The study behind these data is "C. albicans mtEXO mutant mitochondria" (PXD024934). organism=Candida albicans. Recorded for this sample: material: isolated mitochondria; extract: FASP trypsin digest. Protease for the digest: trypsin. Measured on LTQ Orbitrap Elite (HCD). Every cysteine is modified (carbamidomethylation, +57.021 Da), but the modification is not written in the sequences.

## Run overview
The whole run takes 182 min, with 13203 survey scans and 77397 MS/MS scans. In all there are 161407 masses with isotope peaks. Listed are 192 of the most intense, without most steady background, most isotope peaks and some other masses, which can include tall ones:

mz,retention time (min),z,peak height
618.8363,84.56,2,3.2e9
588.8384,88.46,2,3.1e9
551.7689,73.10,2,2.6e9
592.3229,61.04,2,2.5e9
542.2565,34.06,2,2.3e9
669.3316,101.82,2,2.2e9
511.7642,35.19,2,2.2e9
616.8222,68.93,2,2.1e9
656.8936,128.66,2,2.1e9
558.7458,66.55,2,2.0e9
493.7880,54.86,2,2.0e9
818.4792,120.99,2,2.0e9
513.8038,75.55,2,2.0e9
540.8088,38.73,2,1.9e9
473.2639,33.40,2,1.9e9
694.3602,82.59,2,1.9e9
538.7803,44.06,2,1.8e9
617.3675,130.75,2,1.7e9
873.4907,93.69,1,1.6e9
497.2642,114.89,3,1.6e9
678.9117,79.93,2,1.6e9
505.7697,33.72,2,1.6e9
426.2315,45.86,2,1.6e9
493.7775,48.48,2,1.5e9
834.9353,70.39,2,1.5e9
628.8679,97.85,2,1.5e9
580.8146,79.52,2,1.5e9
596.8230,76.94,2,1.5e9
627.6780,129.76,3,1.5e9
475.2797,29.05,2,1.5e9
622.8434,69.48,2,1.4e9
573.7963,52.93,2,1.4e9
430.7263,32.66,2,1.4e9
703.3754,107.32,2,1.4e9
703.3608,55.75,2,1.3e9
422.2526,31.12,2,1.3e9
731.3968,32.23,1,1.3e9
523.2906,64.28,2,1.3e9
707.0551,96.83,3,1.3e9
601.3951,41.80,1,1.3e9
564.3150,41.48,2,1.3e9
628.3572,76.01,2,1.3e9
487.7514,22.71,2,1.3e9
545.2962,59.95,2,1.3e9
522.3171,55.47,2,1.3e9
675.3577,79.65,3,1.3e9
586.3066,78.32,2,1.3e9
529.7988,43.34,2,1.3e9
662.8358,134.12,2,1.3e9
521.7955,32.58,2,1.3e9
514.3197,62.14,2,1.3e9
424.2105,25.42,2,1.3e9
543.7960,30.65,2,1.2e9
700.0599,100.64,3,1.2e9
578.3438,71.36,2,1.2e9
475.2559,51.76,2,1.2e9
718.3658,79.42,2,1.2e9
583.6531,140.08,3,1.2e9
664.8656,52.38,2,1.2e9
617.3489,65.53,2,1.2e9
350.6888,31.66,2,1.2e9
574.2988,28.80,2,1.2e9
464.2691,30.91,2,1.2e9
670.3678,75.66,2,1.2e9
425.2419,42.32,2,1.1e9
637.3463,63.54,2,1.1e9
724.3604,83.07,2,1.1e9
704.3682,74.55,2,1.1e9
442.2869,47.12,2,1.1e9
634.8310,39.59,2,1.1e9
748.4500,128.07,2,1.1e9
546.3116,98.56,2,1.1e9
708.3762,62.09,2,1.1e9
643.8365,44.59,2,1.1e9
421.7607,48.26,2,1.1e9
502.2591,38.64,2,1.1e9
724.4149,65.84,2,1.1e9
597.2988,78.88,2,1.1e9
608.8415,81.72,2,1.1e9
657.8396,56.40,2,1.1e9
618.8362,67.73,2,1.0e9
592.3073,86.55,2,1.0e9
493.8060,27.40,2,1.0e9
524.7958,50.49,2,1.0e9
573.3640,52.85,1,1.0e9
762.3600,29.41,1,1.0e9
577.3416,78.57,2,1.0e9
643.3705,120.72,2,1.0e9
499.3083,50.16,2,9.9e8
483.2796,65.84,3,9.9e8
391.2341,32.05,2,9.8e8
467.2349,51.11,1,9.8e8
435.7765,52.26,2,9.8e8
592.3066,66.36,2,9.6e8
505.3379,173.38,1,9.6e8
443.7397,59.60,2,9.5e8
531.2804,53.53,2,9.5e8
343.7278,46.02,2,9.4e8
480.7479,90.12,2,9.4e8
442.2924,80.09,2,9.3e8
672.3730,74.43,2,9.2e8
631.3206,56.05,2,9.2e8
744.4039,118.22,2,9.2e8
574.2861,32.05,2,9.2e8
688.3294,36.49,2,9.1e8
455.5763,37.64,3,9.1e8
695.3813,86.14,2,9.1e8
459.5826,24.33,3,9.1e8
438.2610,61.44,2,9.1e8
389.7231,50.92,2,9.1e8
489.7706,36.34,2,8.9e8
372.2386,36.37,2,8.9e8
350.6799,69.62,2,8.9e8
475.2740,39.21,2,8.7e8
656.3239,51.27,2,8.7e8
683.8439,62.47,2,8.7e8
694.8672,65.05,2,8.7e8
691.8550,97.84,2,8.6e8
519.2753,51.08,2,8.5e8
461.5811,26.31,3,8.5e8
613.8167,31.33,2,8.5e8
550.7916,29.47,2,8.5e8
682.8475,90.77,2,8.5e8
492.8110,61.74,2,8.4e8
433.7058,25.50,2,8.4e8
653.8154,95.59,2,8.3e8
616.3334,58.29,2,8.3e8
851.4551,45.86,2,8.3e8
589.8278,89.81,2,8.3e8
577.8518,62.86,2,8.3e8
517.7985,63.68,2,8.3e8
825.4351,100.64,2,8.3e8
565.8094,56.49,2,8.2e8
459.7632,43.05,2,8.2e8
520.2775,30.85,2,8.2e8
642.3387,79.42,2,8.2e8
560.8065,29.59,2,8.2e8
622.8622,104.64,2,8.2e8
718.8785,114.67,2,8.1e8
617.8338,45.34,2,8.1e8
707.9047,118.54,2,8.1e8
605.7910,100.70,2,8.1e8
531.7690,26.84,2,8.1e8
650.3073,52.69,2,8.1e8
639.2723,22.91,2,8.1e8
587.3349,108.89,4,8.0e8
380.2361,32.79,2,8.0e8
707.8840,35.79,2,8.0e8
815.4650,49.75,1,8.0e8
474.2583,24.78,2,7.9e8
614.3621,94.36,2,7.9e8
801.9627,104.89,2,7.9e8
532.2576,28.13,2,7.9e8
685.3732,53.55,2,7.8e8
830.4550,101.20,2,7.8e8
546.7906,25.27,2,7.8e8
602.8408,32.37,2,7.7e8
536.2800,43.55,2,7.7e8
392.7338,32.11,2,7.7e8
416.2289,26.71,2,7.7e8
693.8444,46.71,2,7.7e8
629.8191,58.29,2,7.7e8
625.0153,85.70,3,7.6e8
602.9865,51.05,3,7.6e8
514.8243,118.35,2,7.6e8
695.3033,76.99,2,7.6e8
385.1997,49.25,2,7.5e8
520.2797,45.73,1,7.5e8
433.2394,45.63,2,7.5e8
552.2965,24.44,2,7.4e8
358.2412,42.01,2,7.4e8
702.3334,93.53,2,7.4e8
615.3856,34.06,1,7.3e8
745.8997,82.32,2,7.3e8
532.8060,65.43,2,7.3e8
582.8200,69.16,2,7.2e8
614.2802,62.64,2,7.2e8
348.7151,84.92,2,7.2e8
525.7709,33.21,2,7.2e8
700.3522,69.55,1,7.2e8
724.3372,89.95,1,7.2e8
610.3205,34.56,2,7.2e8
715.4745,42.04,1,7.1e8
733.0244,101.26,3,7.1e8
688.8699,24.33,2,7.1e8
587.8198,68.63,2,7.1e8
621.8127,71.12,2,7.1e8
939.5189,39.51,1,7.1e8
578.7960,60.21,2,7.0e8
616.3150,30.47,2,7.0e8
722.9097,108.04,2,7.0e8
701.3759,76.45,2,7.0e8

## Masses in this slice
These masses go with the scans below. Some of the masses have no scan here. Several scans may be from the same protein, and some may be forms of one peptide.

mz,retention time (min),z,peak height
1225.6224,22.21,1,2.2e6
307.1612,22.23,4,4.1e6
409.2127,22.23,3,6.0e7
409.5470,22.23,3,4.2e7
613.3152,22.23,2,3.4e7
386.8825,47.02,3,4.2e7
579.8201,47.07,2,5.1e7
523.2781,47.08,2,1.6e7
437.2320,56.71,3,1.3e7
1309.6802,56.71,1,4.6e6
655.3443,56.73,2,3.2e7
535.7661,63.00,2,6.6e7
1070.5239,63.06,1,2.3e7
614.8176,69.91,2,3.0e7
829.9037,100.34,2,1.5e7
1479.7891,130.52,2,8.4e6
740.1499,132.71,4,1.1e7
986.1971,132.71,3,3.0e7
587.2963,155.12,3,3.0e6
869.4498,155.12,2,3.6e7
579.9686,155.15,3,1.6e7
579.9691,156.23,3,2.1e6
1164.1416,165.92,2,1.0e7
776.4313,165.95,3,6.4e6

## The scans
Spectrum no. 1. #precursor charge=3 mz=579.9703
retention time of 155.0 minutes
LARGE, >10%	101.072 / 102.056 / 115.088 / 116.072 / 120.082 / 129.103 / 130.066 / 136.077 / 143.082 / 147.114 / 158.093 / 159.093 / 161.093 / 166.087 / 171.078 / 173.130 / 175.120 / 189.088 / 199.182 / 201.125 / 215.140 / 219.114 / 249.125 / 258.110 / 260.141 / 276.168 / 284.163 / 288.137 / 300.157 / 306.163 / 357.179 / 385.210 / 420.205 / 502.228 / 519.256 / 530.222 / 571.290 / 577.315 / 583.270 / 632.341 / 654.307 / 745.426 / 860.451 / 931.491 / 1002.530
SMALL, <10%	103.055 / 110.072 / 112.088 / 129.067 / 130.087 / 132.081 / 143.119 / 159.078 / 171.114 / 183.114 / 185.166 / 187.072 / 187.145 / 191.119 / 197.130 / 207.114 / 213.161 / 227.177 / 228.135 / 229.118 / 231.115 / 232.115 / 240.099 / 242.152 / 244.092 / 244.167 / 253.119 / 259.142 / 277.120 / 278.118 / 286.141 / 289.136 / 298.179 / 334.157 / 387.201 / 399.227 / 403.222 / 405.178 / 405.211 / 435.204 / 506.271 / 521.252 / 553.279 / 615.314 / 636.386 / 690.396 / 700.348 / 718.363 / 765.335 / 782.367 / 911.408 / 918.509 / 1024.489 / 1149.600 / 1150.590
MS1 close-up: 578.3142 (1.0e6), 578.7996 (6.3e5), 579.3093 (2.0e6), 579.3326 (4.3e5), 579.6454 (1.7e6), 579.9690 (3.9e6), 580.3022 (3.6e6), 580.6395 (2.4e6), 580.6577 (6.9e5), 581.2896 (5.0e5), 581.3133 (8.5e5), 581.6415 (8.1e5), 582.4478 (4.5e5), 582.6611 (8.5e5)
Possible sequences:
  STLTWFAADLINETR (99%)
Protein: Acyl-coenzyme A oxidase (PXP2, Q5AJD6)
Peak identities: 519.26 -> y4+, 120.08 -> F immonium, 632.34 -> y5+, 276.17 -> y2+, 159.09 -> W immonium, 175.12 -> y1+, 143.08 -> AA internal, 201.13 -> DL-CO internal, 860.45 -> y7+, 745.43 -> y6+, 931.49 -> y8+, 189.09 -> b2+, 161.09 -> a2+, 115.09 -> AA-CO internal, 284.16 -> b3-H2O+, 288.14 -> TW internal, 1002.53 -> y9+, 502.23 -> y4-NH3+, 102.06 -> E immonium, 385.21 -> b4-H2O+, 158.09 -> y1-NH3+, 571.29 -> b5-H2O+, 260.14 -> TW-CO internal, 215.14 -> TL internal, 199.18 -> LI-CO internal, 300.16 -> ADL internal, 171.08 -> b2-H2O+, 258.11 -> AAD internal, 306.16 -> WF-CO internal, 357.18 -> INE internal, 219.11 -> FA internal, 334.16 -> WF internal, 259.14 -> y2-NH3+, 1149.60 -> y10+, 187.07 -> AD internal, 187.15 -> TL-CO internal, 405.21 -> y3+, 244.09 -> NE internal, 159.08 -> AD-CO internal, 191.12 -> FA-CO internal, 403.22 -> b4+, 229.12 -> DL internal, 718.36 -> b6-H2O+, 227.18 -> LI internal, 197.13 -> TL-H2O internal, 435.20 -> TWF internal, 228.14 -> IN internal, 615.31 -> y5-NH3+, 112.09 -> R-NH3 immonium, 387.20 -> y3-H2O+, 405.18 -> FAAD internal

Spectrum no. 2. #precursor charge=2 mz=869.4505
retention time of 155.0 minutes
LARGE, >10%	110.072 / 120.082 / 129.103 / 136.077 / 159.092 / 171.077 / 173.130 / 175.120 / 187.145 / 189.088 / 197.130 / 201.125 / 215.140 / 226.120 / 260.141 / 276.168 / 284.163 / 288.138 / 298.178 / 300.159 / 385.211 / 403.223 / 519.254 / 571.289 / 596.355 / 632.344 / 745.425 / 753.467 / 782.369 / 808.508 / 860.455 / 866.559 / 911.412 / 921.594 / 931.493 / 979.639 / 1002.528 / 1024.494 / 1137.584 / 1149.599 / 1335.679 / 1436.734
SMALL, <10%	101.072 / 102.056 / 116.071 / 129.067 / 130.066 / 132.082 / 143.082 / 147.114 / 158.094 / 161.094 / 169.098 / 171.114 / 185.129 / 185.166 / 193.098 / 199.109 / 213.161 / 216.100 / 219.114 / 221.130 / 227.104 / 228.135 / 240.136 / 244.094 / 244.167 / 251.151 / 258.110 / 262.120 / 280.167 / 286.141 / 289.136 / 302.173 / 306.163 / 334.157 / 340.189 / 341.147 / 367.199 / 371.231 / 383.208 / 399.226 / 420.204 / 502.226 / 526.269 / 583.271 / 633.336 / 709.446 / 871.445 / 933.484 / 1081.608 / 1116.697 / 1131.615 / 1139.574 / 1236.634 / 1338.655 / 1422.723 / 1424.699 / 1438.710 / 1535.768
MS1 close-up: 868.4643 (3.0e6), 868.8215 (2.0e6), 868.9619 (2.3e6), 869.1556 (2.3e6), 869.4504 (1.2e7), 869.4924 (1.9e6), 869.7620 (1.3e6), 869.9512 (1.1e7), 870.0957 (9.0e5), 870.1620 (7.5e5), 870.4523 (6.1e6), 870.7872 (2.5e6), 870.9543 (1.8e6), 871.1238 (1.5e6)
Same neutral mass as scan 1, at another charge and at about the same time. The peaks in common include scan 1's y2+, y4+, y5+, y6+, y7+, y8+, y9+ and y10+.
Possible sequences:
  STLTWFAADLINETR (99%)
Protein: Acyl-coenzyme A oxidase (PXP2, Q5AJD6)
Peak identities: 1149.60 -> y10+, 1002.53 -> y9+, 931.49 -> y8+, 120.08 -> F immonium, 1335.68 -> y11+, 745.43 -> y6+, 175.12 -> y1+, 860.46 -> y7+, 159.09 -> W immonium, 284.16 -> b3-H2O+, 385.21 -> b4-H2O+, 276.17 -> y2+, 189.09 -> b2+, 215.14 -> TL internal, 403.22 -> b4+, 288.14 -> TW internal, 519.25 -> y4+, 171.08 -> b2-H2O+, 1436.73 -> y12+, 571.29 -> b5-H2O+, 260.14 -> TW-CO internal, 632.34 -> y5+, 197.13 -> TL-H2O internal, 300.16 -> ADL internal, 187.15 -> TL-CO internal, 306.16 -> WF-CO internal, 161.09 -> a2+, 302.17 -> b3+, 216.10 -> NE-CO internal, 258.11 -> AAD internal, 158.09 -> y1-NH3+, 334.16 -> WF internal, 143.08 -> AA internal, 228.14 -> IN internal, 102.06 -> E immonium, 219.11 -> FA internal, 502.23 -> y4-NH3+, 244.09 -> NE internal

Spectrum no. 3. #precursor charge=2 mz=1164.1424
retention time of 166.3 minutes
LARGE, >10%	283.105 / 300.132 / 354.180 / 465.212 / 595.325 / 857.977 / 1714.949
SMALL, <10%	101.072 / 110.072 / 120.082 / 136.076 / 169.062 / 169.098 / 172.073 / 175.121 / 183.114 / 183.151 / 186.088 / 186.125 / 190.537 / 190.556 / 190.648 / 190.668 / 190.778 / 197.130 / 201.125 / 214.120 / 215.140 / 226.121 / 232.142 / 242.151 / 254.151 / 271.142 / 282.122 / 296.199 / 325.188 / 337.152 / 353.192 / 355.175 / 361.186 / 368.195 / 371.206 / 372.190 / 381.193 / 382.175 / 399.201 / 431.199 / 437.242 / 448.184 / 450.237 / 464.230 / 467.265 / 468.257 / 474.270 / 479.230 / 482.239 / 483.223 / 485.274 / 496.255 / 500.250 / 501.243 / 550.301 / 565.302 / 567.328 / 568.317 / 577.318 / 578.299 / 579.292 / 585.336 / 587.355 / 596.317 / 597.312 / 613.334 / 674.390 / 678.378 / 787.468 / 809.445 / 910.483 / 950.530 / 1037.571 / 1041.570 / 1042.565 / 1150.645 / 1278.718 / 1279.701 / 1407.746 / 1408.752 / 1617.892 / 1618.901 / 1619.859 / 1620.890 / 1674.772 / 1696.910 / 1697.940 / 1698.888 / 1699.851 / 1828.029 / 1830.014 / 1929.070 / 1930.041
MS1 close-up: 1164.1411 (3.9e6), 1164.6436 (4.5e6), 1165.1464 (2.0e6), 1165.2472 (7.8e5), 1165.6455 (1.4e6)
Possible sequences:
  QGNVTLPPLEQLSYISLLEGR (99%)
Protein: Acyl-coenzyme A oxidase (PXP2, Q5AJD6)
Peak identities: 1714.95 -> y15+, 857.98 -> y15++, 595.33 -> b6-H2O+, 300.13 -> b3+, 283.11 -> b3-NH3+, 1618.90 -> y14+ isotope, 483.22 -> b5-NH3+, 613.33 -> b6+, 1617.89 -> y14+, 482.24 -> b5-H2O+, 674.39 -> y6+, 232.14 -> y2+, 399.20 -> b4+, 1828.03 -> y16+, 1929.07 -> y17+, 186.09 -> b2+, 1278.72 -> y11+, 1037.57 -> y9+, 371.21 -> a4+, 101.07 -> a1+, 500.25 -> b5+, 172.07 -> GN internal, 437.24 -> PPLE internal, 382.18 -> b4-NH3+, 169.06 -> b2-NH3+, 242.15 -> QL internal, 474.27 -> y4+, 565.30 -> PPLEQ internal, 381.19 -> b4-H2O+, 1150.65 -> y10+, 136.08 -> Y immonium, 282.12 -> b3-H2O+, 1408.75 -> y12+ isotope, 1407.75 -> y12+, 271.14 -> GNV internal, 175.12 -> y1+, 809.45 -> y14++, 585.34 -> a6+, 201.13 -> VT internal, 186.13 -> NV-CO internal, 950.53 -> y8+, 372.19 -> GNVT internal, 215.14 -> TL internal, 587.36 -> y5+, 197.13 -> TL-H2O internal, 183.11 -> VT-H2O internal, 361.19 -> y3+, 787.47 -> y7+, 214.12 -> NV internal

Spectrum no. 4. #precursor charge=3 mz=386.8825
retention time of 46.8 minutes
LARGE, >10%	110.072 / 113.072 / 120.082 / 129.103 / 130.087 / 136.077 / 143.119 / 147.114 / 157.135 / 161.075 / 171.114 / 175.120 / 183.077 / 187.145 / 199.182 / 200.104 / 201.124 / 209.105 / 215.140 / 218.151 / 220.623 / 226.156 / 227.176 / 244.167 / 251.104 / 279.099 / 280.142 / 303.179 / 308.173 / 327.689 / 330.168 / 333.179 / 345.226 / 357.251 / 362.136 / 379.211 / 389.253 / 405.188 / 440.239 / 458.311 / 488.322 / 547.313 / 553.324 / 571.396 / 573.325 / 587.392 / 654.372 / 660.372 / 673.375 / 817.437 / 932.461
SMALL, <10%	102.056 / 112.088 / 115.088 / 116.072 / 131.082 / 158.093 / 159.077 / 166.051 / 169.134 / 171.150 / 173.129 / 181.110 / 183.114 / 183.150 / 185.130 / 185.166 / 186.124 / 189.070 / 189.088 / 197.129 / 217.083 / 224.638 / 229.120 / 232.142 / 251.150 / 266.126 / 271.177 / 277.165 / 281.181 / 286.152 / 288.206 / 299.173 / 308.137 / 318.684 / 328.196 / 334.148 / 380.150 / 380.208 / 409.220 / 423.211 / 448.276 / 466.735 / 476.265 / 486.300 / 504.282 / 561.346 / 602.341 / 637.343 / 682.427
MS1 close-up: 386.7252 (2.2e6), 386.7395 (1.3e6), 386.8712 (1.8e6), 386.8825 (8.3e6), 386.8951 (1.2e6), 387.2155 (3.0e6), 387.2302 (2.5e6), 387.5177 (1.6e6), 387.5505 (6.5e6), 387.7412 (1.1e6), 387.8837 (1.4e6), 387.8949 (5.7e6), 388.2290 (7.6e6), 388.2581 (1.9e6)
Possible sequences:
  LIDYTLHQR (99%)
Protein: Acyl-coenzyme A oxidase (PXP2, Q5AJD6)
Peak identities: 199.18 -> a2+, 175.12 -> y1+, 136.08 -> Y immonium, 654.37 -> y5+, 110.07 -> H immonium, 440.24 -> y3+, 553.32 -> y4+, 379.21 -> LHQ internal, 303.18 -> y2+, 932.46 -> y7+, 817.44 -> y6+, 220.62 -> y3++, 227.18 -> b2+, 327.69 -> y5++, 423.21 -> y3-NH3+, 409.22 -> y6++, 158.09 -> y1-NH3+, 466.74 -> y7++, 277.17 -> y4++, 286.15 -> y2-NH3+, 112.09 -> R-NH3 immonium, 318.68 -> y5-H2O++, 637.34 -> y5-NH3+

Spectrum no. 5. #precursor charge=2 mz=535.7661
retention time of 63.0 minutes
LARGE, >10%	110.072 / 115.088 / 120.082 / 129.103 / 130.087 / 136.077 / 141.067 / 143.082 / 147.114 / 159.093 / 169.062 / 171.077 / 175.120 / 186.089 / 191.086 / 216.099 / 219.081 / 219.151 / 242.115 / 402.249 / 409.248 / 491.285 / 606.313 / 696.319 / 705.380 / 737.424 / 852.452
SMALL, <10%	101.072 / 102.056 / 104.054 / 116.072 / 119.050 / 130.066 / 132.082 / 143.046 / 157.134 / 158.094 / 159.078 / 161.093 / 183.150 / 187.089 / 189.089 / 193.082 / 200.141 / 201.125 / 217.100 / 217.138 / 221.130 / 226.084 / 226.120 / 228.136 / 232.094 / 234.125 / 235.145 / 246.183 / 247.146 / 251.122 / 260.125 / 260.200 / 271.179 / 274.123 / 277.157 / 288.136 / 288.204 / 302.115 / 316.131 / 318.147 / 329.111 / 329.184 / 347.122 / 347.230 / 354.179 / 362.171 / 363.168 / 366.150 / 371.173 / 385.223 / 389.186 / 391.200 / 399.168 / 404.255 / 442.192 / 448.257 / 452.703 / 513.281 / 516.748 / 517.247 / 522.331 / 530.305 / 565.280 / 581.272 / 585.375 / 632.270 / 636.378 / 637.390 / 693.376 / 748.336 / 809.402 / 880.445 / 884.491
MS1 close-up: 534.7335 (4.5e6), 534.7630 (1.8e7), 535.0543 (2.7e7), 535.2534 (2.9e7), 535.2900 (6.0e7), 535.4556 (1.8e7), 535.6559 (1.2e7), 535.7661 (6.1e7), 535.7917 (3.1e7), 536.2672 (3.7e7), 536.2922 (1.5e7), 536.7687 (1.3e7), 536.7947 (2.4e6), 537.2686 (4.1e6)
Possible sequences:
  SMFVDSGSLK (99%)
Protein: Acyl-coenzyme A oxidase (PXP2, Q5AJD6)
Peak identities: 120.08 -> F immonium, 191.09 -> a2+, 852.45 -> y8+, 606.31 -> y6+, 219.08 -> b2+, 705.38 -> y7+, 147.11 -> y1+, 129.10 -> y1-H2O+, 491.29 -> y5+, 130.09 -> y1-NH3+, 404.26 -> y4+, 260.20 -> y2+, 347.23 -> y3+, 104.05 -> M immonium, 366.15 -> b3+, 347.12 -> DSGS internal, 362.17 -> FVD internal, 232.09 -> SGS internal
Probably mixed in: ANFTNIYVK, charge 2, m/z 535.29; its peaks: 186.09 -> b2+, 246.18 -> y2+, 409.25 -> y3+, 522.33 -> y4+, 636.38 -> y5+, 737.42 -> y6+, 884.49 -> y7+

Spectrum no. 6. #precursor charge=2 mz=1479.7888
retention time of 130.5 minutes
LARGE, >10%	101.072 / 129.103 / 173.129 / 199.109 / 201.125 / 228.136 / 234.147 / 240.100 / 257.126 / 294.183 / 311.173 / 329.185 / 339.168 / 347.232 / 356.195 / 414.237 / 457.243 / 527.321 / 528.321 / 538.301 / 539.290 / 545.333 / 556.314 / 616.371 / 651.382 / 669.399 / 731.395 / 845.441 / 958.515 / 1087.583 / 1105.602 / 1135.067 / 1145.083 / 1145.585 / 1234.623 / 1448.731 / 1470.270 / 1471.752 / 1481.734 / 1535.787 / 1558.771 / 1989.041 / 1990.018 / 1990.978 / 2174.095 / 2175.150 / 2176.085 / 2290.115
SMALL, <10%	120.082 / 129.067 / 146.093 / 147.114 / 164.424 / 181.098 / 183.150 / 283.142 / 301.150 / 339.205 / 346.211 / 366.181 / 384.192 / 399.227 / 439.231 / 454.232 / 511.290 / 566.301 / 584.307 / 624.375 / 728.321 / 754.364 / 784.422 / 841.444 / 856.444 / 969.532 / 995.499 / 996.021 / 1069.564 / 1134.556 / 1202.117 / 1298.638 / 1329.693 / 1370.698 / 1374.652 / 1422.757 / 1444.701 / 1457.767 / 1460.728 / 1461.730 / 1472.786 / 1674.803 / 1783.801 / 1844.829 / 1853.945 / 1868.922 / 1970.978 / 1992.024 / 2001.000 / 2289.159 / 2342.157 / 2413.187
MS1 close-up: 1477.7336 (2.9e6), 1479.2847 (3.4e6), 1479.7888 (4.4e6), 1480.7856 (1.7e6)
Possible sequences:
  TVQQVLN(+0.98)GKPLQDSTLEFLNDAPTLSK picked at isotope +1 (90%)
Protein: Acyl-coenzyme A oxidase (PXP2, Q5AJD6)
Peak identities: 545.33 -> y5+, 616.37 -> y6+, 257.13 -> QQ internal, 556.31 -> b5+, 457.24 -> b4+, 845.44 -> y8+, 1989.04 -> y18+, 1145.59 -> y21++ isotope, 129.10 -> y1-H2O+, 329.19 -> b3+, 1105.60 -> y10+, 356.20 -> VQQ internal, 101.07 -> Q immonium, 1535.79 -> y14+, 347.23 -> y3+, 1087.58 -> y20++, 173.13 -> a2+, 234.15 -> y2+, 1470.27 -> p-H2O++, 201.13 -> b2+, 538.30 -> b5-H2O+, 731.40 -> y7+, 958.52 -> y9+, 528.32 -> a5+, 414.24 -> LN(+0.98)GK internal, 651.38 -> b6-H2O+, 311.17 -> b3-H2O+, 228.14 -> VQ internal, 669.40 -> b6+, 539.29 -> b5-NH3+, 1145.08 -> y21++, 199.11 -> PT internal, 527.32 -> y5-H2O+, 1234.62 -> y11+, 399.23 -> PTLS internal, 784.42 -> b7+, 1422.76 -> b13+, 181.10 -> PT-H2O internal, 439.23 -> b4-H2O+, 2342.16 -> b21+, 147.11 -> y1+, 2289.16 -> y21+, 1329.69 -> y12-H2O+, 454.23 -> PLQD internal, 1370.70 -> y25-NH3++, 339.21 -> PLQ internal, 1970.98 -> y18-H2O+, 841.44 -> b8+, 2413.19 -> b22+, 301.15 -> N(+0.98)GK internal, 969.53 -> b9+, 120.08 -> F immonium

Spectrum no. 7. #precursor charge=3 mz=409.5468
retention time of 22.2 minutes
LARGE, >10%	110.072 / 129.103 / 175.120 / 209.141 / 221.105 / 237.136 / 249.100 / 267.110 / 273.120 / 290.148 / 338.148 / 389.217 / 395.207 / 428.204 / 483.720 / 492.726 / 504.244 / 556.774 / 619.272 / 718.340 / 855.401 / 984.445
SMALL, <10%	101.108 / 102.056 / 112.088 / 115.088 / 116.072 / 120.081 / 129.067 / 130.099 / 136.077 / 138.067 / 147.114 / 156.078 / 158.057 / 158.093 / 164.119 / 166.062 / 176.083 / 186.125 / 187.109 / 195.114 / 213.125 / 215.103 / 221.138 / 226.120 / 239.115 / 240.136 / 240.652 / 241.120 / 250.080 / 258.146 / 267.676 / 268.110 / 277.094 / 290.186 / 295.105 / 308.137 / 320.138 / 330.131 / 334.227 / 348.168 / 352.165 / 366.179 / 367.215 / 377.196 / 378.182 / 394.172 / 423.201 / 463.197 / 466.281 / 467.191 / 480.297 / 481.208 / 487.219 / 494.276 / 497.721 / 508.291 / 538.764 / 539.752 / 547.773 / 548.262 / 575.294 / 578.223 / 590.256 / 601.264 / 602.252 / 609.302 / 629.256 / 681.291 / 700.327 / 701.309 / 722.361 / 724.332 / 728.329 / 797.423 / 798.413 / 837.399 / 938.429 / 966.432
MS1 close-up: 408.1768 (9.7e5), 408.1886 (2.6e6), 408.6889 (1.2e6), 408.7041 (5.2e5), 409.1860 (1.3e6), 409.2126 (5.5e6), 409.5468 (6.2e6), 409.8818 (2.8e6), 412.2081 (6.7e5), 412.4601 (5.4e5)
Possible sequences:
  IKEHVDDVDR picked at isotope +1 (99%)
Protein: Acyl-coenzyme A oxidase (PXP2, Q5AJD6)
Peak identities: 619.27 -> y5+, 175.12 -> y1+, 110.07 -> H immonium, 718.34 -> y6+, 428.20 -> y7++, 267.11 -> EH internal, 249.10 -> EH-H2O internal, 389.22 -> y3+, 556.77 -> y9++, 504.24 -> y4+, 855.40 -> y7+, 209.14 -> HV-CO internal, 237.14 -> HV internal, 984.45 -> y8+, 483.72 -> y8-H2O++, 273.12 -> y2-NH3+, 395.21 -> KEH internal, 290.15 -> y2+, 492.73 -> y8++, 240.14 -> KE-H2O internal, 508.29 -> b4+, 366.18 -> EHV internal, 158.09 -> y1-NH3+, 112.09 -> R-NH3 immonium, 377.20 -> KEH-H2O internal, 480.30 -> a4+, 330.13 -> VDD internal, 494.28 -> KEHV internal, 258.15 -> KE internal, 548.26 -> y9-NH3++, 215.10 -> VD internal, 187.11 -> VD-CO internal, 467.19 -> HVDD internal, 101.11 -> K immonium, 348.17 -> EHV-H2O internal, 239.12 -> EH-CO internal, 352.17 -> HVD internal, 966.43 -> y8-H2O+, 102.06 -> E immonium, 602.25 -> y5-NH3+, 487.22 -> y4-NH3+, 601.26 -> y5-H2O+, 701.31 -> y6-NH3+, 195.11 -> y3++, 700.33 -> y6-H2O+, 481.21 -> EHVD internal, 547.77 -> y9-H2O++

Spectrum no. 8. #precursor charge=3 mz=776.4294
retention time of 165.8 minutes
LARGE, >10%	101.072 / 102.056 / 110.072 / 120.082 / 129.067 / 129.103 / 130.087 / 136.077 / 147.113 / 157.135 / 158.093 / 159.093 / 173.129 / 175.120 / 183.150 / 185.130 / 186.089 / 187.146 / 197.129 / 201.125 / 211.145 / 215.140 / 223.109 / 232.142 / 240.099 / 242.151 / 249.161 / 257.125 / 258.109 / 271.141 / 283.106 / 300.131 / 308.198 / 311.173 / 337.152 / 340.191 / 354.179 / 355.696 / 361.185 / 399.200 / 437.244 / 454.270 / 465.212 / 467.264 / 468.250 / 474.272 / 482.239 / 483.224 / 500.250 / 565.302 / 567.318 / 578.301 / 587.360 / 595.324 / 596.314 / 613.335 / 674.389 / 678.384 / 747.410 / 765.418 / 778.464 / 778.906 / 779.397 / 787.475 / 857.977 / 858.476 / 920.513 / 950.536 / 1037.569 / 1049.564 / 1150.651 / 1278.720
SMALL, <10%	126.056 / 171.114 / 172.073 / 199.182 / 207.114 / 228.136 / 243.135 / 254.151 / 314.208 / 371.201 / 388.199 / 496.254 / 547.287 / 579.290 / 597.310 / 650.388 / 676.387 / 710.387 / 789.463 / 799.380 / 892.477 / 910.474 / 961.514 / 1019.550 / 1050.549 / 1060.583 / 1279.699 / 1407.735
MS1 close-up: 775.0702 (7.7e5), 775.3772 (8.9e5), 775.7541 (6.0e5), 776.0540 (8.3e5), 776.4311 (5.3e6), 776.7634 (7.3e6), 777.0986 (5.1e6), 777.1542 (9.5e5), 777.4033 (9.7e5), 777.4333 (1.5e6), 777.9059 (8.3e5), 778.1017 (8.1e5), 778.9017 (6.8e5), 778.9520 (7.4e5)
Same neutral mass as scan 3, at another charge and at about the same time. Shared peaks include scan 3's y5+, y6+, y7+, y8+, y9+, y10+, y11+ and y15++.
Possible sequences:
  QGNVTLPPLEQLSYISLLEGR (99%)
Protein: Acyl-coenzyme A oxidase (PXP2, Q5AJD6)
Peak identities: 1037.57 -> y9+, 136.08 -> Y immonium, 674.39 -> y6+, 565.30 -> PPLEQ internal, 858.48 -> y15++ isotope, 437.24 -> PPLE internal, 787.48 -> y7+, 613.34 -> b6+, 950.54 -> y8+, 857.98 -> y15++, 232.14 -> y2+, 595.32 -> b6-H2O+, 1150.65 -> y10+, 596.31 -> b6-NH3+, 175.12 -> y1+, 101.07 -> a1+, 474.27 -> y4+, 201.13 -> VT internal, 361.19 -> y3+, 678.38 -> PPLEQL internal, 587.36 -> y5+, 102.06 -> E immonium, 242.15 -> QL internal, 468.25 -> PLEQ internal, 283.11 -> b3-NH3+, 300.13 -> b3+, 240.10 -> EQ-H2O internal, 308.20 -> LPP internal, 211.15 -> LP internal, 183.15 -> LP-CO internal, 173.13 -> VT-CO internal, 215.14 -> TL internal, 158.09 -> a2+, 1278.72 -> y11+, 399.20 -> b4+, 340.19 -> PLE internal, 186.09 -> b2+, 258.11 -> EQ internal, 483.22 -> b5-NH3+, 187.15 -> TL-CO internal, 567.32 -> y10-NH3++, 1049.56 -> b10+, 482.24 -> b5-H2O+, 271.14 -> GNV internal, 467.26 -> y8-NH3++, 500.25 -> b5+, 197.13 -> TL-H2O internal, 1019.55 -> y9-H2O+, 710.39 -> b7+, 243.14 -> LE internal, 172.07 -> GN internal, 314.21 -> VTL internal

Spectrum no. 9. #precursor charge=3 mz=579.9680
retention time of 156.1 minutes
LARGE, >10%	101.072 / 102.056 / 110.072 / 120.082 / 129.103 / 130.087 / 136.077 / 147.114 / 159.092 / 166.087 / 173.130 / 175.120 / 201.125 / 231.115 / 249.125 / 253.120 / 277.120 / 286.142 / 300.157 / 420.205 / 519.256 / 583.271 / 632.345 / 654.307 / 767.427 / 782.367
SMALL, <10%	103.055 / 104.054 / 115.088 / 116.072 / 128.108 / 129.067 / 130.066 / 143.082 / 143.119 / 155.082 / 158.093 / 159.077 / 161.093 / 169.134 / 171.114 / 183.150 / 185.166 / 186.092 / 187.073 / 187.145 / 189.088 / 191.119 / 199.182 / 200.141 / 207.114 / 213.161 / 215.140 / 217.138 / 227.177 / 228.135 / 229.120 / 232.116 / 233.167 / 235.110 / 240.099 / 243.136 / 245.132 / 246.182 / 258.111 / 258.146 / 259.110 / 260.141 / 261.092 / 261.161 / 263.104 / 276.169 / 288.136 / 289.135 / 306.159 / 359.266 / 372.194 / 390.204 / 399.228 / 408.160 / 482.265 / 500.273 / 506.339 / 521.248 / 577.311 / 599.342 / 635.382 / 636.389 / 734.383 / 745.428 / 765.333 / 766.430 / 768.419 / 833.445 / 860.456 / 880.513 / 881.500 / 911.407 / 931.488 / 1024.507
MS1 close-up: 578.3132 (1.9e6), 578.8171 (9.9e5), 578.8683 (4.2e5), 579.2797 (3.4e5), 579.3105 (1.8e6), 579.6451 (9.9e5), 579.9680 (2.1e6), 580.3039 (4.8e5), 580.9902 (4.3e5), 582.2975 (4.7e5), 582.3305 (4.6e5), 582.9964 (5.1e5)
The same neutral mass as scan 2, at another charge. Recurring here: that scan's b2+, y1+, y2+, y4+, y5+, y6+, y7+ and y8+.
Possible sequences:
  STLTWFAADLINETR (99%)
Protein: Acyl-coenzyme A oxidase (PXP2, Q5AJD6)
Peak identities: 120.08 -> F immonium, 519.26 -> y4+, 175.12 -> y1+, 102.06 -> E immonium, 632.35 -> y5+, 159.09 -> W immonium, 300.16 -> ADL internal, 276.17 -> y2+, 860.46 -> y7+, 745.43 -> y6+, 189.09 -> b2+, 158.09 -> y1-NH3+, 258.11 -> AAD internal, 161.09 -> a2+, 931.49 -> y8+

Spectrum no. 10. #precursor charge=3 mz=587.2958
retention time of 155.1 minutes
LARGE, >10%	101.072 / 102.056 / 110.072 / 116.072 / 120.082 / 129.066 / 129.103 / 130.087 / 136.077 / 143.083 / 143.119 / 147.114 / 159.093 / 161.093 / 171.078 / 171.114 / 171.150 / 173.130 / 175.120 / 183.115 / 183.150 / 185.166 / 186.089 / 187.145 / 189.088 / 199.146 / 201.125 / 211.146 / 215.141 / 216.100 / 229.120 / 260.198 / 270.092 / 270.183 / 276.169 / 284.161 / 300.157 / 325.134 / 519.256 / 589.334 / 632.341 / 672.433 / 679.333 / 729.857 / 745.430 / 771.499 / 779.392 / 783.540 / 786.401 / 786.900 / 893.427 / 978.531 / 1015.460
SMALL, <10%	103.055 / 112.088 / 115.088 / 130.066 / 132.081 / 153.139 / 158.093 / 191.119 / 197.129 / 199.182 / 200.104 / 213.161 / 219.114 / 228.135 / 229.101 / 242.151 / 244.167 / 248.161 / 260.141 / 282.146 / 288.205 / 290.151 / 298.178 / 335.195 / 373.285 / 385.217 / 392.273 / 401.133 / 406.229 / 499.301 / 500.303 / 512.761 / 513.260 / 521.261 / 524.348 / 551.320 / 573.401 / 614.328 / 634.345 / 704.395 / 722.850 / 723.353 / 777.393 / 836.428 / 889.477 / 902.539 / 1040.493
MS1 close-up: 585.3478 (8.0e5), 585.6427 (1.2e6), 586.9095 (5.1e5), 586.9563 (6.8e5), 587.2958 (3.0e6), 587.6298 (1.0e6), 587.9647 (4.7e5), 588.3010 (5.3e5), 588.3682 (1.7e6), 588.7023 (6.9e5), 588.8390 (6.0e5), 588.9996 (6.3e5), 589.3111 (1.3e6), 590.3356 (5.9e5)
Compared with scan 1, this peptide measures about 21.98 Da heavier. Recurring here: scan 1's b2+, y1+, y2+, y4+, y5+ and y6+.
Possible sequences:
  STLTWFAADLINETR, carrying a sodium ion in place of a proton (+21.982 Da) at an undetermined site (90%)
Protein: Acyl-coenzyme A oxidase (PXP2, Q5AJD6)
Peak identities: 120.08 -> F immonium, 729.86 -> y12++, 276.17 -> y2+, 679.33 -> y11++, 786.90 -> y13++ isotope, 519.26 -> y4+, 175.12 -> y1+, 786.40 -> y13++, 189.09 -> b2+, 161.09 -> a2+, 159.09 -> W immonium, 1015.46 -> b9+, 171.08 -> b2-H2O+, 102.06 -> E immonium, 284.16 -> b3-H2O+, 632.34 -> y5+, 745.43 -> y6+, 158.09 -> y1-NH3+, 290.15 -> FAA internal, 513.26 -> y9++ isotope, 512.76 -> y9++, 614.33 -> y5-H2O+, 112.09 -> R-NH3 immonium, 777.39 -> y13-H2O++

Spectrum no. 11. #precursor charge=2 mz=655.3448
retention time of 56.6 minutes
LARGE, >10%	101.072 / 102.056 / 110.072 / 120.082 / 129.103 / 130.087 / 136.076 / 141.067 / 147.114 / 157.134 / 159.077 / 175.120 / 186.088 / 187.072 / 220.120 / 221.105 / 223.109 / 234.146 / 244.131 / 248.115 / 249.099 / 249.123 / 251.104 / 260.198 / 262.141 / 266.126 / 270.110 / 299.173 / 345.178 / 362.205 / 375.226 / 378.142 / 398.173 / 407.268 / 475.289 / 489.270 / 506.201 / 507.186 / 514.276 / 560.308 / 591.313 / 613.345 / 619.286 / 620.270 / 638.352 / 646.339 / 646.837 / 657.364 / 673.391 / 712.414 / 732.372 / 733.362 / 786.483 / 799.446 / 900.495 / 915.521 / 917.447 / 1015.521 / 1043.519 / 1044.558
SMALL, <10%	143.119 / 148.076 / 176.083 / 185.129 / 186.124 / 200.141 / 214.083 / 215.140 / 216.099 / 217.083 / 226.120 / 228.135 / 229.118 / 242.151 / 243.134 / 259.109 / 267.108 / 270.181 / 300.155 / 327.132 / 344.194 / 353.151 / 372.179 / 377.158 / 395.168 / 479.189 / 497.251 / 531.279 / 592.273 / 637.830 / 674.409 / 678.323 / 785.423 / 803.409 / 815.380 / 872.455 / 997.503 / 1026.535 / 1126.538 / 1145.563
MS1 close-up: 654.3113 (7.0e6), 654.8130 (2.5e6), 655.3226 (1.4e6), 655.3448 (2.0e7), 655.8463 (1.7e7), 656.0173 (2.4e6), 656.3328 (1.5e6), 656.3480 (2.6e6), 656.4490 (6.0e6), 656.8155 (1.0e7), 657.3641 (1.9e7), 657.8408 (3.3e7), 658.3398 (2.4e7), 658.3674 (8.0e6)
Possible sequences:
  QHEELLANLDK (99%)
Protein: Acyl-coenzyme A oxidase (PXP2, Q5AJD6)
Peak identities: 249.10 -> b2-NH3+, 147.11 -> y1+, 129.10 -> y1-H2O+, 514.28 -> y9-NH3++, 262.14 -> y2+, 110.07 -> H immonium, 507.19 -> b4-NH3+, 130.09 -> y1-NH3+, 248.12 -> b2-H2O+, 646.84 -> p-NH3++, 646.34 -> p-H2O++, 620.27 -> b5-NH3+, 378.14 -> b3-NH3+, 1044.56 -> y9+, 560.31 -> y5+, 673.39 -> y6+, 489.27 -> y4+, 375.23 -> y3+, 619.29 -> b5-H2O+, 266.13 -> b2+, 733.36 -> b6-NH3+, 102.06 -> E immonium, 786.48 -> y7+, 591.31 -> y10++, 157.13 -> LA-CO internal, 915.52 -> y8+, 917.45 -> b8-H2O+, 101.07 -> a1+, 732.37 -> b6-H2O+, 186.09 -> AN internal, 506.20 -> b4-H2O+, 244.13 -> y2-H2O+, 299.17 -> LAN internal, 803.41 -> b7-H2O+, 228.14 -> NL internal, 372.18 -> EEL internal, 229.12 -> LD internal, 377.16 -> b3-H2O+, 395.17 -> b3+, 185.13 -> LA internal, 267.11 -> HE internal, 243.13 -> EL internal, 215.14 -> EL-CO internal, 1145.56 -> b10-H2O+, 200.14 -> NL-CO internal

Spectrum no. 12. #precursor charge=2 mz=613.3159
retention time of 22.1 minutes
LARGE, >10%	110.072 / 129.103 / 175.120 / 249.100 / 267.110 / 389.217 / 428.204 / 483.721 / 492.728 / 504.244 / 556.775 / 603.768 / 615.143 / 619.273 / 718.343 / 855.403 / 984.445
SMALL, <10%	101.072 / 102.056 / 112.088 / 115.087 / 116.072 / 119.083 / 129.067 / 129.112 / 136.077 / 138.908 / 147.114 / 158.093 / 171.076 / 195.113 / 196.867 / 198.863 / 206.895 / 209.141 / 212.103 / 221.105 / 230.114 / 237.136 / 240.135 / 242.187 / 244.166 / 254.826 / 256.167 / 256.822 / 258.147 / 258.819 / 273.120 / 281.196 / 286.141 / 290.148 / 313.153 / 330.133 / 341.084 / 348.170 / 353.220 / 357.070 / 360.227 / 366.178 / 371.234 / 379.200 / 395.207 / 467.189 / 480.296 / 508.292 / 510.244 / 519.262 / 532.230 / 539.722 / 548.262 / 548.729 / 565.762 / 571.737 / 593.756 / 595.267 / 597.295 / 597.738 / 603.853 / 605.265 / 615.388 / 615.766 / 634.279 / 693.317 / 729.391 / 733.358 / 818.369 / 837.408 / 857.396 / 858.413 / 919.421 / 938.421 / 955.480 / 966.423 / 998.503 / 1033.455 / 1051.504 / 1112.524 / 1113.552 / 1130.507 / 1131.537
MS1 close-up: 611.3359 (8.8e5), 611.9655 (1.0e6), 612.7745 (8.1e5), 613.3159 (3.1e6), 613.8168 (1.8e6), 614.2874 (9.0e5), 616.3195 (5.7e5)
Possible sequences:
  IKEHVDDVDR (99%)
Protein: Acyl-coenzyme A oxidase (PXP2, Q5AJD6)
Peak identities: 175.12 -> y1+, 984.45 -> y8+, 718.34 -> y6+, 855.40 -> y7+, 428.20 -> y7++, 556.78 -> y9++, 619.27 -> y5+, 110.07 -> H immonium, 389.22 -> y3+, 483.72 -> y8-H2O++, 504.24 -> y4+, 267.11 -> EH internal, 249.10 -> EH-H2O internal, 492.73 -> y8++, 242.19 -> b2+, 371.23 -> b3+, 240.14 -> KE-H2O internal, 209.14 -> HV-CO internal, 237.14 -> HV internal, 158.09 -> y1-NH3+, 366.18 -> EHV internal, 508.29 -> b4+, 112.09 -> R-NH3 immonium, 290.15 -> y2+, 353.22 -> b3-H2O+, 480.30 -> a4+, 467.19 -> HVDD internal, 102.06 -> E immonium, 330.13 -> VDD internal, 273.12 -> y2-NH3+, 348.17 -> EHV-H2O internal, 548.26 -> y9-NH3++, 395.21 -> KEH internal, 258.15 -> KE internal, 1051.50 -> b9+

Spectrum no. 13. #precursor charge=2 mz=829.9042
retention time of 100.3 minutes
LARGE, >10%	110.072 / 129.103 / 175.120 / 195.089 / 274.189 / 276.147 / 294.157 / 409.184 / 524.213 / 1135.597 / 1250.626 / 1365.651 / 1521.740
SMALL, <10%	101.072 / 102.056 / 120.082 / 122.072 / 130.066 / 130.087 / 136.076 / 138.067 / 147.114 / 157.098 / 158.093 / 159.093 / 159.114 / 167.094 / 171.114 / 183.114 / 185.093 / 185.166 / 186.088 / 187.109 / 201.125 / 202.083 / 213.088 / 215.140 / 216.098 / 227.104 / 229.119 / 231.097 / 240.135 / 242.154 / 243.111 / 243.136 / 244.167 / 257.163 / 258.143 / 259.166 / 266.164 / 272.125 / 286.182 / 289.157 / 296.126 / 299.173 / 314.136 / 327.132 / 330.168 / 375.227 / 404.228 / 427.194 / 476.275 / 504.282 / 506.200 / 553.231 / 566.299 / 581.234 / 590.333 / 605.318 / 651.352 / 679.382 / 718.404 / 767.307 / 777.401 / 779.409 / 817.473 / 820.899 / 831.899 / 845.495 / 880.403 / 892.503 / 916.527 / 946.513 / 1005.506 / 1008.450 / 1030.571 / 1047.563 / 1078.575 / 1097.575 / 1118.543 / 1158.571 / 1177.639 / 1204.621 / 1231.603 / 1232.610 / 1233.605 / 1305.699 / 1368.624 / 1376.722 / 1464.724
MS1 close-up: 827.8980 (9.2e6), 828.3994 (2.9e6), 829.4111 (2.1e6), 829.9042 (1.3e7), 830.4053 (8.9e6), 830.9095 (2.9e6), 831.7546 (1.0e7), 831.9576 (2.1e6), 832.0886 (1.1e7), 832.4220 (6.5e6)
Possible sequences:
  HGVDN(+0.98)GWIQFTEVR (99%)
Protein: Acyl-coenzyme A oxidase (PXP2, Q5AJD6)
Peak identities: 110.07 -> H immonium, 195.09 -> b2+, 1135.60 -> y9+, 524.21 -> b5+, 294.16 -> b3+, 409.18 -> b4+, 175.12 -> y1+, 1250.63 -> y10+, 1521.74 -> y13+, 274.19 -> y2+, 276.15 -> b3-H2O+, 1365.65 -> y11+, 129.10 -> GV-CO internal, 779.41 -> y6+, 1464.72 -> y12+, 820.90 -> p-H2O++, 229.12 -> EV internal, 167.09 -> a2+, 120.08 -> F immonium, 201.13 -> EV-CO internal, 651.35 -> y5+, 1233.61 -> y10-NH3+, 101.07 -> Q immonium, 159.09 -> W immonium, 892.50 -> y7+, 1232.61 -> y10-H2O+, 1078.58 -> y8+, 272.13 -> GVD internal, 880.40 -> b8+, 504.28 -> y4+, 266.16 -> a3+, 157.10 -> GV internal, 767.31 -> b7+, 231.10 -> TE internal, 102.06 -> E immonium, 506.20 -> b5-H2O+, 330.17 -> TEV internal, 581.23 -> b6+, 213.09 -> TE-H2O internal, 242.15 -> IQ internal, 257.16 -> y2-NH3+, 1008.45 -> b9+, 158.09 -> y1-NH3+

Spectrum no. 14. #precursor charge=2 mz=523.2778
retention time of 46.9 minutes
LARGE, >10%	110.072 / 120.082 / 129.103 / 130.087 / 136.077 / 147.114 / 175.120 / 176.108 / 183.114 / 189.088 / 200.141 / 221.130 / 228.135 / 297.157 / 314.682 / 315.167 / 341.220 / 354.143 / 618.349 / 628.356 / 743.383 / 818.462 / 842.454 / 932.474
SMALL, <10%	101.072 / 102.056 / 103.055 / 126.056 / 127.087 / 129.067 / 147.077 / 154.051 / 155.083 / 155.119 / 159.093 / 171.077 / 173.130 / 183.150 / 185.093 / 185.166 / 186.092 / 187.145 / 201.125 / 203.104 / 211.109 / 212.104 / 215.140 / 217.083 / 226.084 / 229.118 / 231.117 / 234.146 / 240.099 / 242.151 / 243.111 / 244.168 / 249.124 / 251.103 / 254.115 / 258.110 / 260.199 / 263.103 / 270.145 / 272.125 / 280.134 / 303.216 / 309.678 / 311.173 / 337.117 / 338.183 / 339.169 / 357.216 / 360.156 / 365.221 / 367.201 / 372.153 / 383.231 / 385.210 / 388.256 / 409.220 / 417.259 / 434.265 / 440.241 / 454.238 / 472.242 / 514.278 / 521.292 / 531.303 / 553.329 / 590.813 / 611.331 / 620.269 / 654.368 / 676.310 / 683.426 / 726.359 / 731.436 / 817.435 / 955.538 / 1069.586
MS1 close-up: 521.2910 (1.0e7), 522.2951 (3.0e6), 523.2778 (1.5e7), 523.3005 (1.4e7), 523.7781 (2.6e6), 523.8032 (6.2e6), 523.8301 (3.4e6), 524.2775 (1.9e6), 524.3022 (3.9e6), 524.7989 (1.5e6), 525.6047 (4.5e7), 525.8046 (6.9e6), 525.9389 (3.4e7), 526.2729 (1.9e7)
Relative to scan 4, the neutral mass is about 113.08 Da lighter. Recurring here: scan 4's y1+, y3+, y4+, y5+, y6+, y6++ and y7+.
Possible sequences:
  IDYTLHQR (90%)
Protein: Acyl-coenzyme A oxidase (PXP2, Q5AJD6)
Peak identities: 136.08 -> Y immonium, 110.07 -> H immonium, 175.12 -> y1+, 743.38 -> b6+, 932.47 -> y7+, 101.07 -> Q immonium, 201.13 -> a2+, 440.24 -> y3+, 211.11 -> b2-H2O+, 654.37 -> y5+, 553.33 -> y4+, 817.44 -> y6+, 229.12 -> b2+, 514.28 -> p-H2O++, 409.22 -> y6++

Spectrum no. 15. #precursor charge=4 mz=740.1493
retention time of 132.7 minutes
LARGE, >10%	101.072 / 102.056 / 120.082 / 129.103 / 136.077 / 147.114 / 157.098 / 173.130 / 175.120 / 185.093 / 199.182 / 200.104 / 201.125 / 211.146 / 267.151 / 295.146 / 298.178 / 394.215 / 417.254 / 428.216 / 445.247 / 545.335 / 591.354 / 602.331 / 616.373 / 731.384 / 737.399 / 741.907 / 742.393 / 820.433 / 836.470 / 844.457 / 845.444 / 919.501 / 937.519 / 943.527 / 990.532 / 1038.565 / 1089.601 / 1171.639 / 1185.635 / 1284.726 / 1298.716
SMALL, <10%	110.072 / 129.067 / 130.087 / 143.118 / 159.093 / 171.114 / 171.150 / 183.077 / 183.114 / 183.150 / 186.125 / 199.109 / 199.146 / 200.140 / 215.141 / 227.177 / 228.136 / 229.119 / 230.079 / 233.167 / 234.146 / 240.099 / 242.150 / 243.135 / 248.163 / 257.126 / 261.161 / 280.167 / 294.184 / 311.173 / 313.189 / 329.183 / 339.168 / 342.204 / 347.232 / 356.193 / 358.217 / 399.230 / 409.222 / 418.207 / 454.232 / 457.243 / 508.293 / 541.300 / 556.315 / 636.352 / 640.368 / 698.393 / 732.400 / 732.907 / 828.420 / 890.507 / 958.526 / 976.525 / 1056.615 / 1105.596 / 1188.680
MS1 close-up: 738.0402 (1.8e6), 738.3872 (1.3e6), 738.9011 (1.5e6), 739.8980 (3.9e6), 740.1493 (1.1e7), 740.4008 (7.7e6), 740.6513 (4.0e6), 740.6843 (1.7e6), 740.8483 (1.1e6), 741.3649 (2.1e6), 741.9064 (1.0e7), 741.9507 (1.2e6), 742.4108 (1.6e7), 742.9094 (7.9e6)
Possible sequences:
  TVQQVLNGKPLQDSTLEFLNDAPTLSK picked at isotope +1 (65%)
  TVQQVLN(+0.98)GKPLQDSTLEFLNDAPTLSK (35%)
Protein: Acyl-coenzyme A oxidase (PXP2, Q5AJD6)
Peak identities for the first candidate: 120.08 -> F immonium, 173.13 -> a2+, 845.44 -> y8+, 129.10 -> y1-H2O+, 201.13 -> b2+, 545.34 -> y5+, 147.11 -> y1+, 919.50 -> y25+++, 101.07 -> Q immonium, 616.37 -> y6+, 102.06 -> E immonium, 234.15 -> y2+, 556.32 -> b5+, 329.18 -> b3+, 958.53 -> y9+, 454.23 -> PLQD internal, 130.09 -> y1-NH3+, 347.23 -> y3+, 457.24 -> b4+, 828.42 -> y8-NH3+, 1105.60 -> y10+, 183.11 -> b2-H2O+, 356.19 -> VQQ internal, 311.17 -> b3-H2O+

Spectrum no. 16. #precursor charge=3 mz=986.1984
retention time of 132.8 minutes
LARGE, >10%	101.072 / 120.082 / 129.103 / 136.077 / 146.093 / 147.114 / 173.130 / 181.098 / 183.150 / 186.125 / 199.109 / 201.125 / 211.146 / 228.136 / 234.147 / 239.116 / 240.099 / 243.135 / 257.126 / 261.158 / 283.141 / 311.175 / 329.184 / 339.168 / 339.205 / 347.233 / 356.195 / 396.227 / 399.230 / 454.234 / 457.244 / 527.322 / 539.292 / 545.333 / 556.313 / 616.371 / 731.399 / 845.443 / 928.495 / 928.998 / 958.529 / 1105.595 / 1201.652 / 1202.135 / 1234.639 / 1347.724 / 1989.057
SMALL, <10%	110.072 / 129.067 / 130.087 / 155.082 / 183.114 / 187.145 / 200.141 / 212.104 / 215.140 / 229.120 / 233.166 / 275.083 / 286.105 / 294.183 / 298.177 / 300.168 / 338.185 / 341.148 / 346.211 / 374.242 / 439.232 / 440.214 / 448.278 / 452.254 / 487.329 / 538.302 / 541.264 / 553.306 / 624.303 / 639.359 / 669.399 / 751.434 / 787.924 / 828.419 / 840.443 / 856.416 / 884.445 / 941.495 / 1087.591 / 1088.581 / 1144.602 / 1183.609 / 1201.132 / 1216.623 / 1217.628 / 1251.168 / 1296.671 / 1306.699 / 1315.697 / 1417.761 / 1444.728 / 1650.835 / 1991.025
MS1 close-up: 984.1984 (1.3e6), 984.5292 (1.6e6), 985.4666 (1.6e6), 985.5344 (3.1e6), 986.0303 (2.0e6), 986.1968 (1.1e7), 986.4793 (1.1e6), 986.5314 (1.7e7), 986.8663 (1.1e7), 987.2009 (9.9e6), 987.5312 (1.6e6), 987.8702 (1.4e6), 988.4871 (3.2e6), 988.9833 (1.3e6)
Possible sequences:
  TVQQVLNGKPLQDSTLEFLNDAPTLSK (99%)
Protein: Acyl-coenzyme A oxidase (PXP2, Q5AJD6)
Peak identities: 545.33 -> y5+, 173.13 -> a2+, 845.44 -> y8+, 257.13 -> QQ internal, 101.07 -> Q immonium, 616.37 -> y6+, 129.10 -> y1-H2O+, 1105.60 -> y10+, 201.13 -> b2+, 958.53 -> y9+, 329.18 -> b3+, 1234.64 -> y11+, 457.24 -> b4+, 556.31 -> b5+, 234.15 -> y2+, 228.14 -> VQ internal, 454.23 -> PLQD internal, 120.08 -> F immonium, 356.20 -> VQQ internal, 731.40 -> y7+, 147.11 -> y1+, 183.15 -> PL-CO internal, 186.13 -> GK internal, 347.23 -> y3+, 339.21 -> PLQ internal, 211.15 -> PL internal, 1347.72 -> y12+, 181.10 -> PT-H2O internal, 243.14 -> LE internal, 527.32 -> y5-H2O+, 539.29 -> b5-NH3+, 311.18 -> b3-H2O+, 399.23 -> PTLS internal, 199.11 -> PT internal, 200.14 -> VQ-CO internal, 215.14 -> TL internal, 130.09 -> y1-NH3+, 1201.13 -> y22++, 440.21 -> b4-NH3+, 669.40 -> b6+, 1088.58 -> y10-NH3+, 300.17 -> NGK internal, 538.30 -> b5-H2O+, 541.26 -> PLQDS internal, 183.11 -> b2-H2O+, 941.50 -> y9-NH3+, 1217.63 -> y11-H2O+ isotope, 439.23 -> b4-H2O+, 553.31 -> y10++, 448.28 -> y4+, 1650.84 -> y15+, 187.15 -> TL-CO internal, 1144.60 -> y21++, 828.42 -> y8-NH3+, 1216.62 -> y11-H2O+, 1296.67 -> b24-H2O++

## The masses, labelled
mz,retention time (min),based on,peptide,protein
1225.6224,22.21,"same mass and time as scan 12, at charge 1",IKEHVDDVDR,PXP2
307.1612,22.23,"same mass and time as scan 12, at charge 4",IKEHVDDVDR,PXP2
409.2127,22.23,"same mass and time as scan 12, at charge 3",IKEHVDDVDR,PXP2
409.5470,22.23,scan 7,IKEHVDDVDR picked at isotope +1,PXP2
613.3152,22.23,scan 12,IKEHVDDVDR,PXP2
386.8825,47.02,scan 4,LIDYTLHQR,PXP2
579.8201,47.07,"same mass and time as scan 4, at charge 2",LIDYTLHQR,PXP2
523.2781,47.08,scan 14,IDYTLHQR,PXP2
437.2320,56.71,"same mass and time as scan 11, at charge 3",QHEELLANLDK,PXP2
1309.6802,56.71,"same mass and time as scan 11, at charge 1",QHEELLANLDK,PXP2
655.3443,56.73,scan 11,QHEELLANLDK,PXP2
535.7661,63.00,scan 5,SMFVDSGSLK,PXP2
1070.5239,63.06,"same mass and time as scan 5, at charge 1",SMFVDSGSLK,PXP2
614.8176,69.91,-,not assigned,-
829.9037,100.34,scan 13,HGVDN(+0.98)GWIQFTEVR,PXP2
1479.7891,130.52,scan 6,TVQQVLN(+0.98)GKPLQDSTLEFLNDAPTLSK picked at isotope +1,PXP2
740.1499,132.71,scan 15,TVQQVLNGKPLQDSTLEFLNDAPTLSK picked at isotope +1 (uncertain),PXP2
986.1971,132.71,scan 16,TVQQVLNGKPLQDSTLEFLNDAPTLSK,PXP2
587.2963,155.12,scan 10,STLTWFAADLINETR + a sodium ion in place of a proton (+21.982 Da) (site open),PXP2
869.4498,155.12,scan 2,STLTWFAADLINETR,PXP2
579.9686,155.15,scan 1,STLTWFAADLINETR,PXP2
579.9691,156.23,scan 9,STLTWFAADLINETR,PXP2
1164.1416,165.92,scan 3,QGNVTLPPLEQLSYISLLEGR,PXP2
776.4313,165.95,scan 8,QGNVTLPPLEQLSYISLLEGR,PXP2

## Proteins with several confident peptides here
- Scans 1, 2, 3, 4, 5, 6, 7, 8, 9, 10, 11, 12, 13, 14, 15 and 16: 9 peptides of Acyl-coenzyme A oxidase (PXP2, Q5AJD6). These scans cover residues 273-286, 302-322, 361-369, 391-401, 420-444, 489-515 and 523-532 of its 724 residues.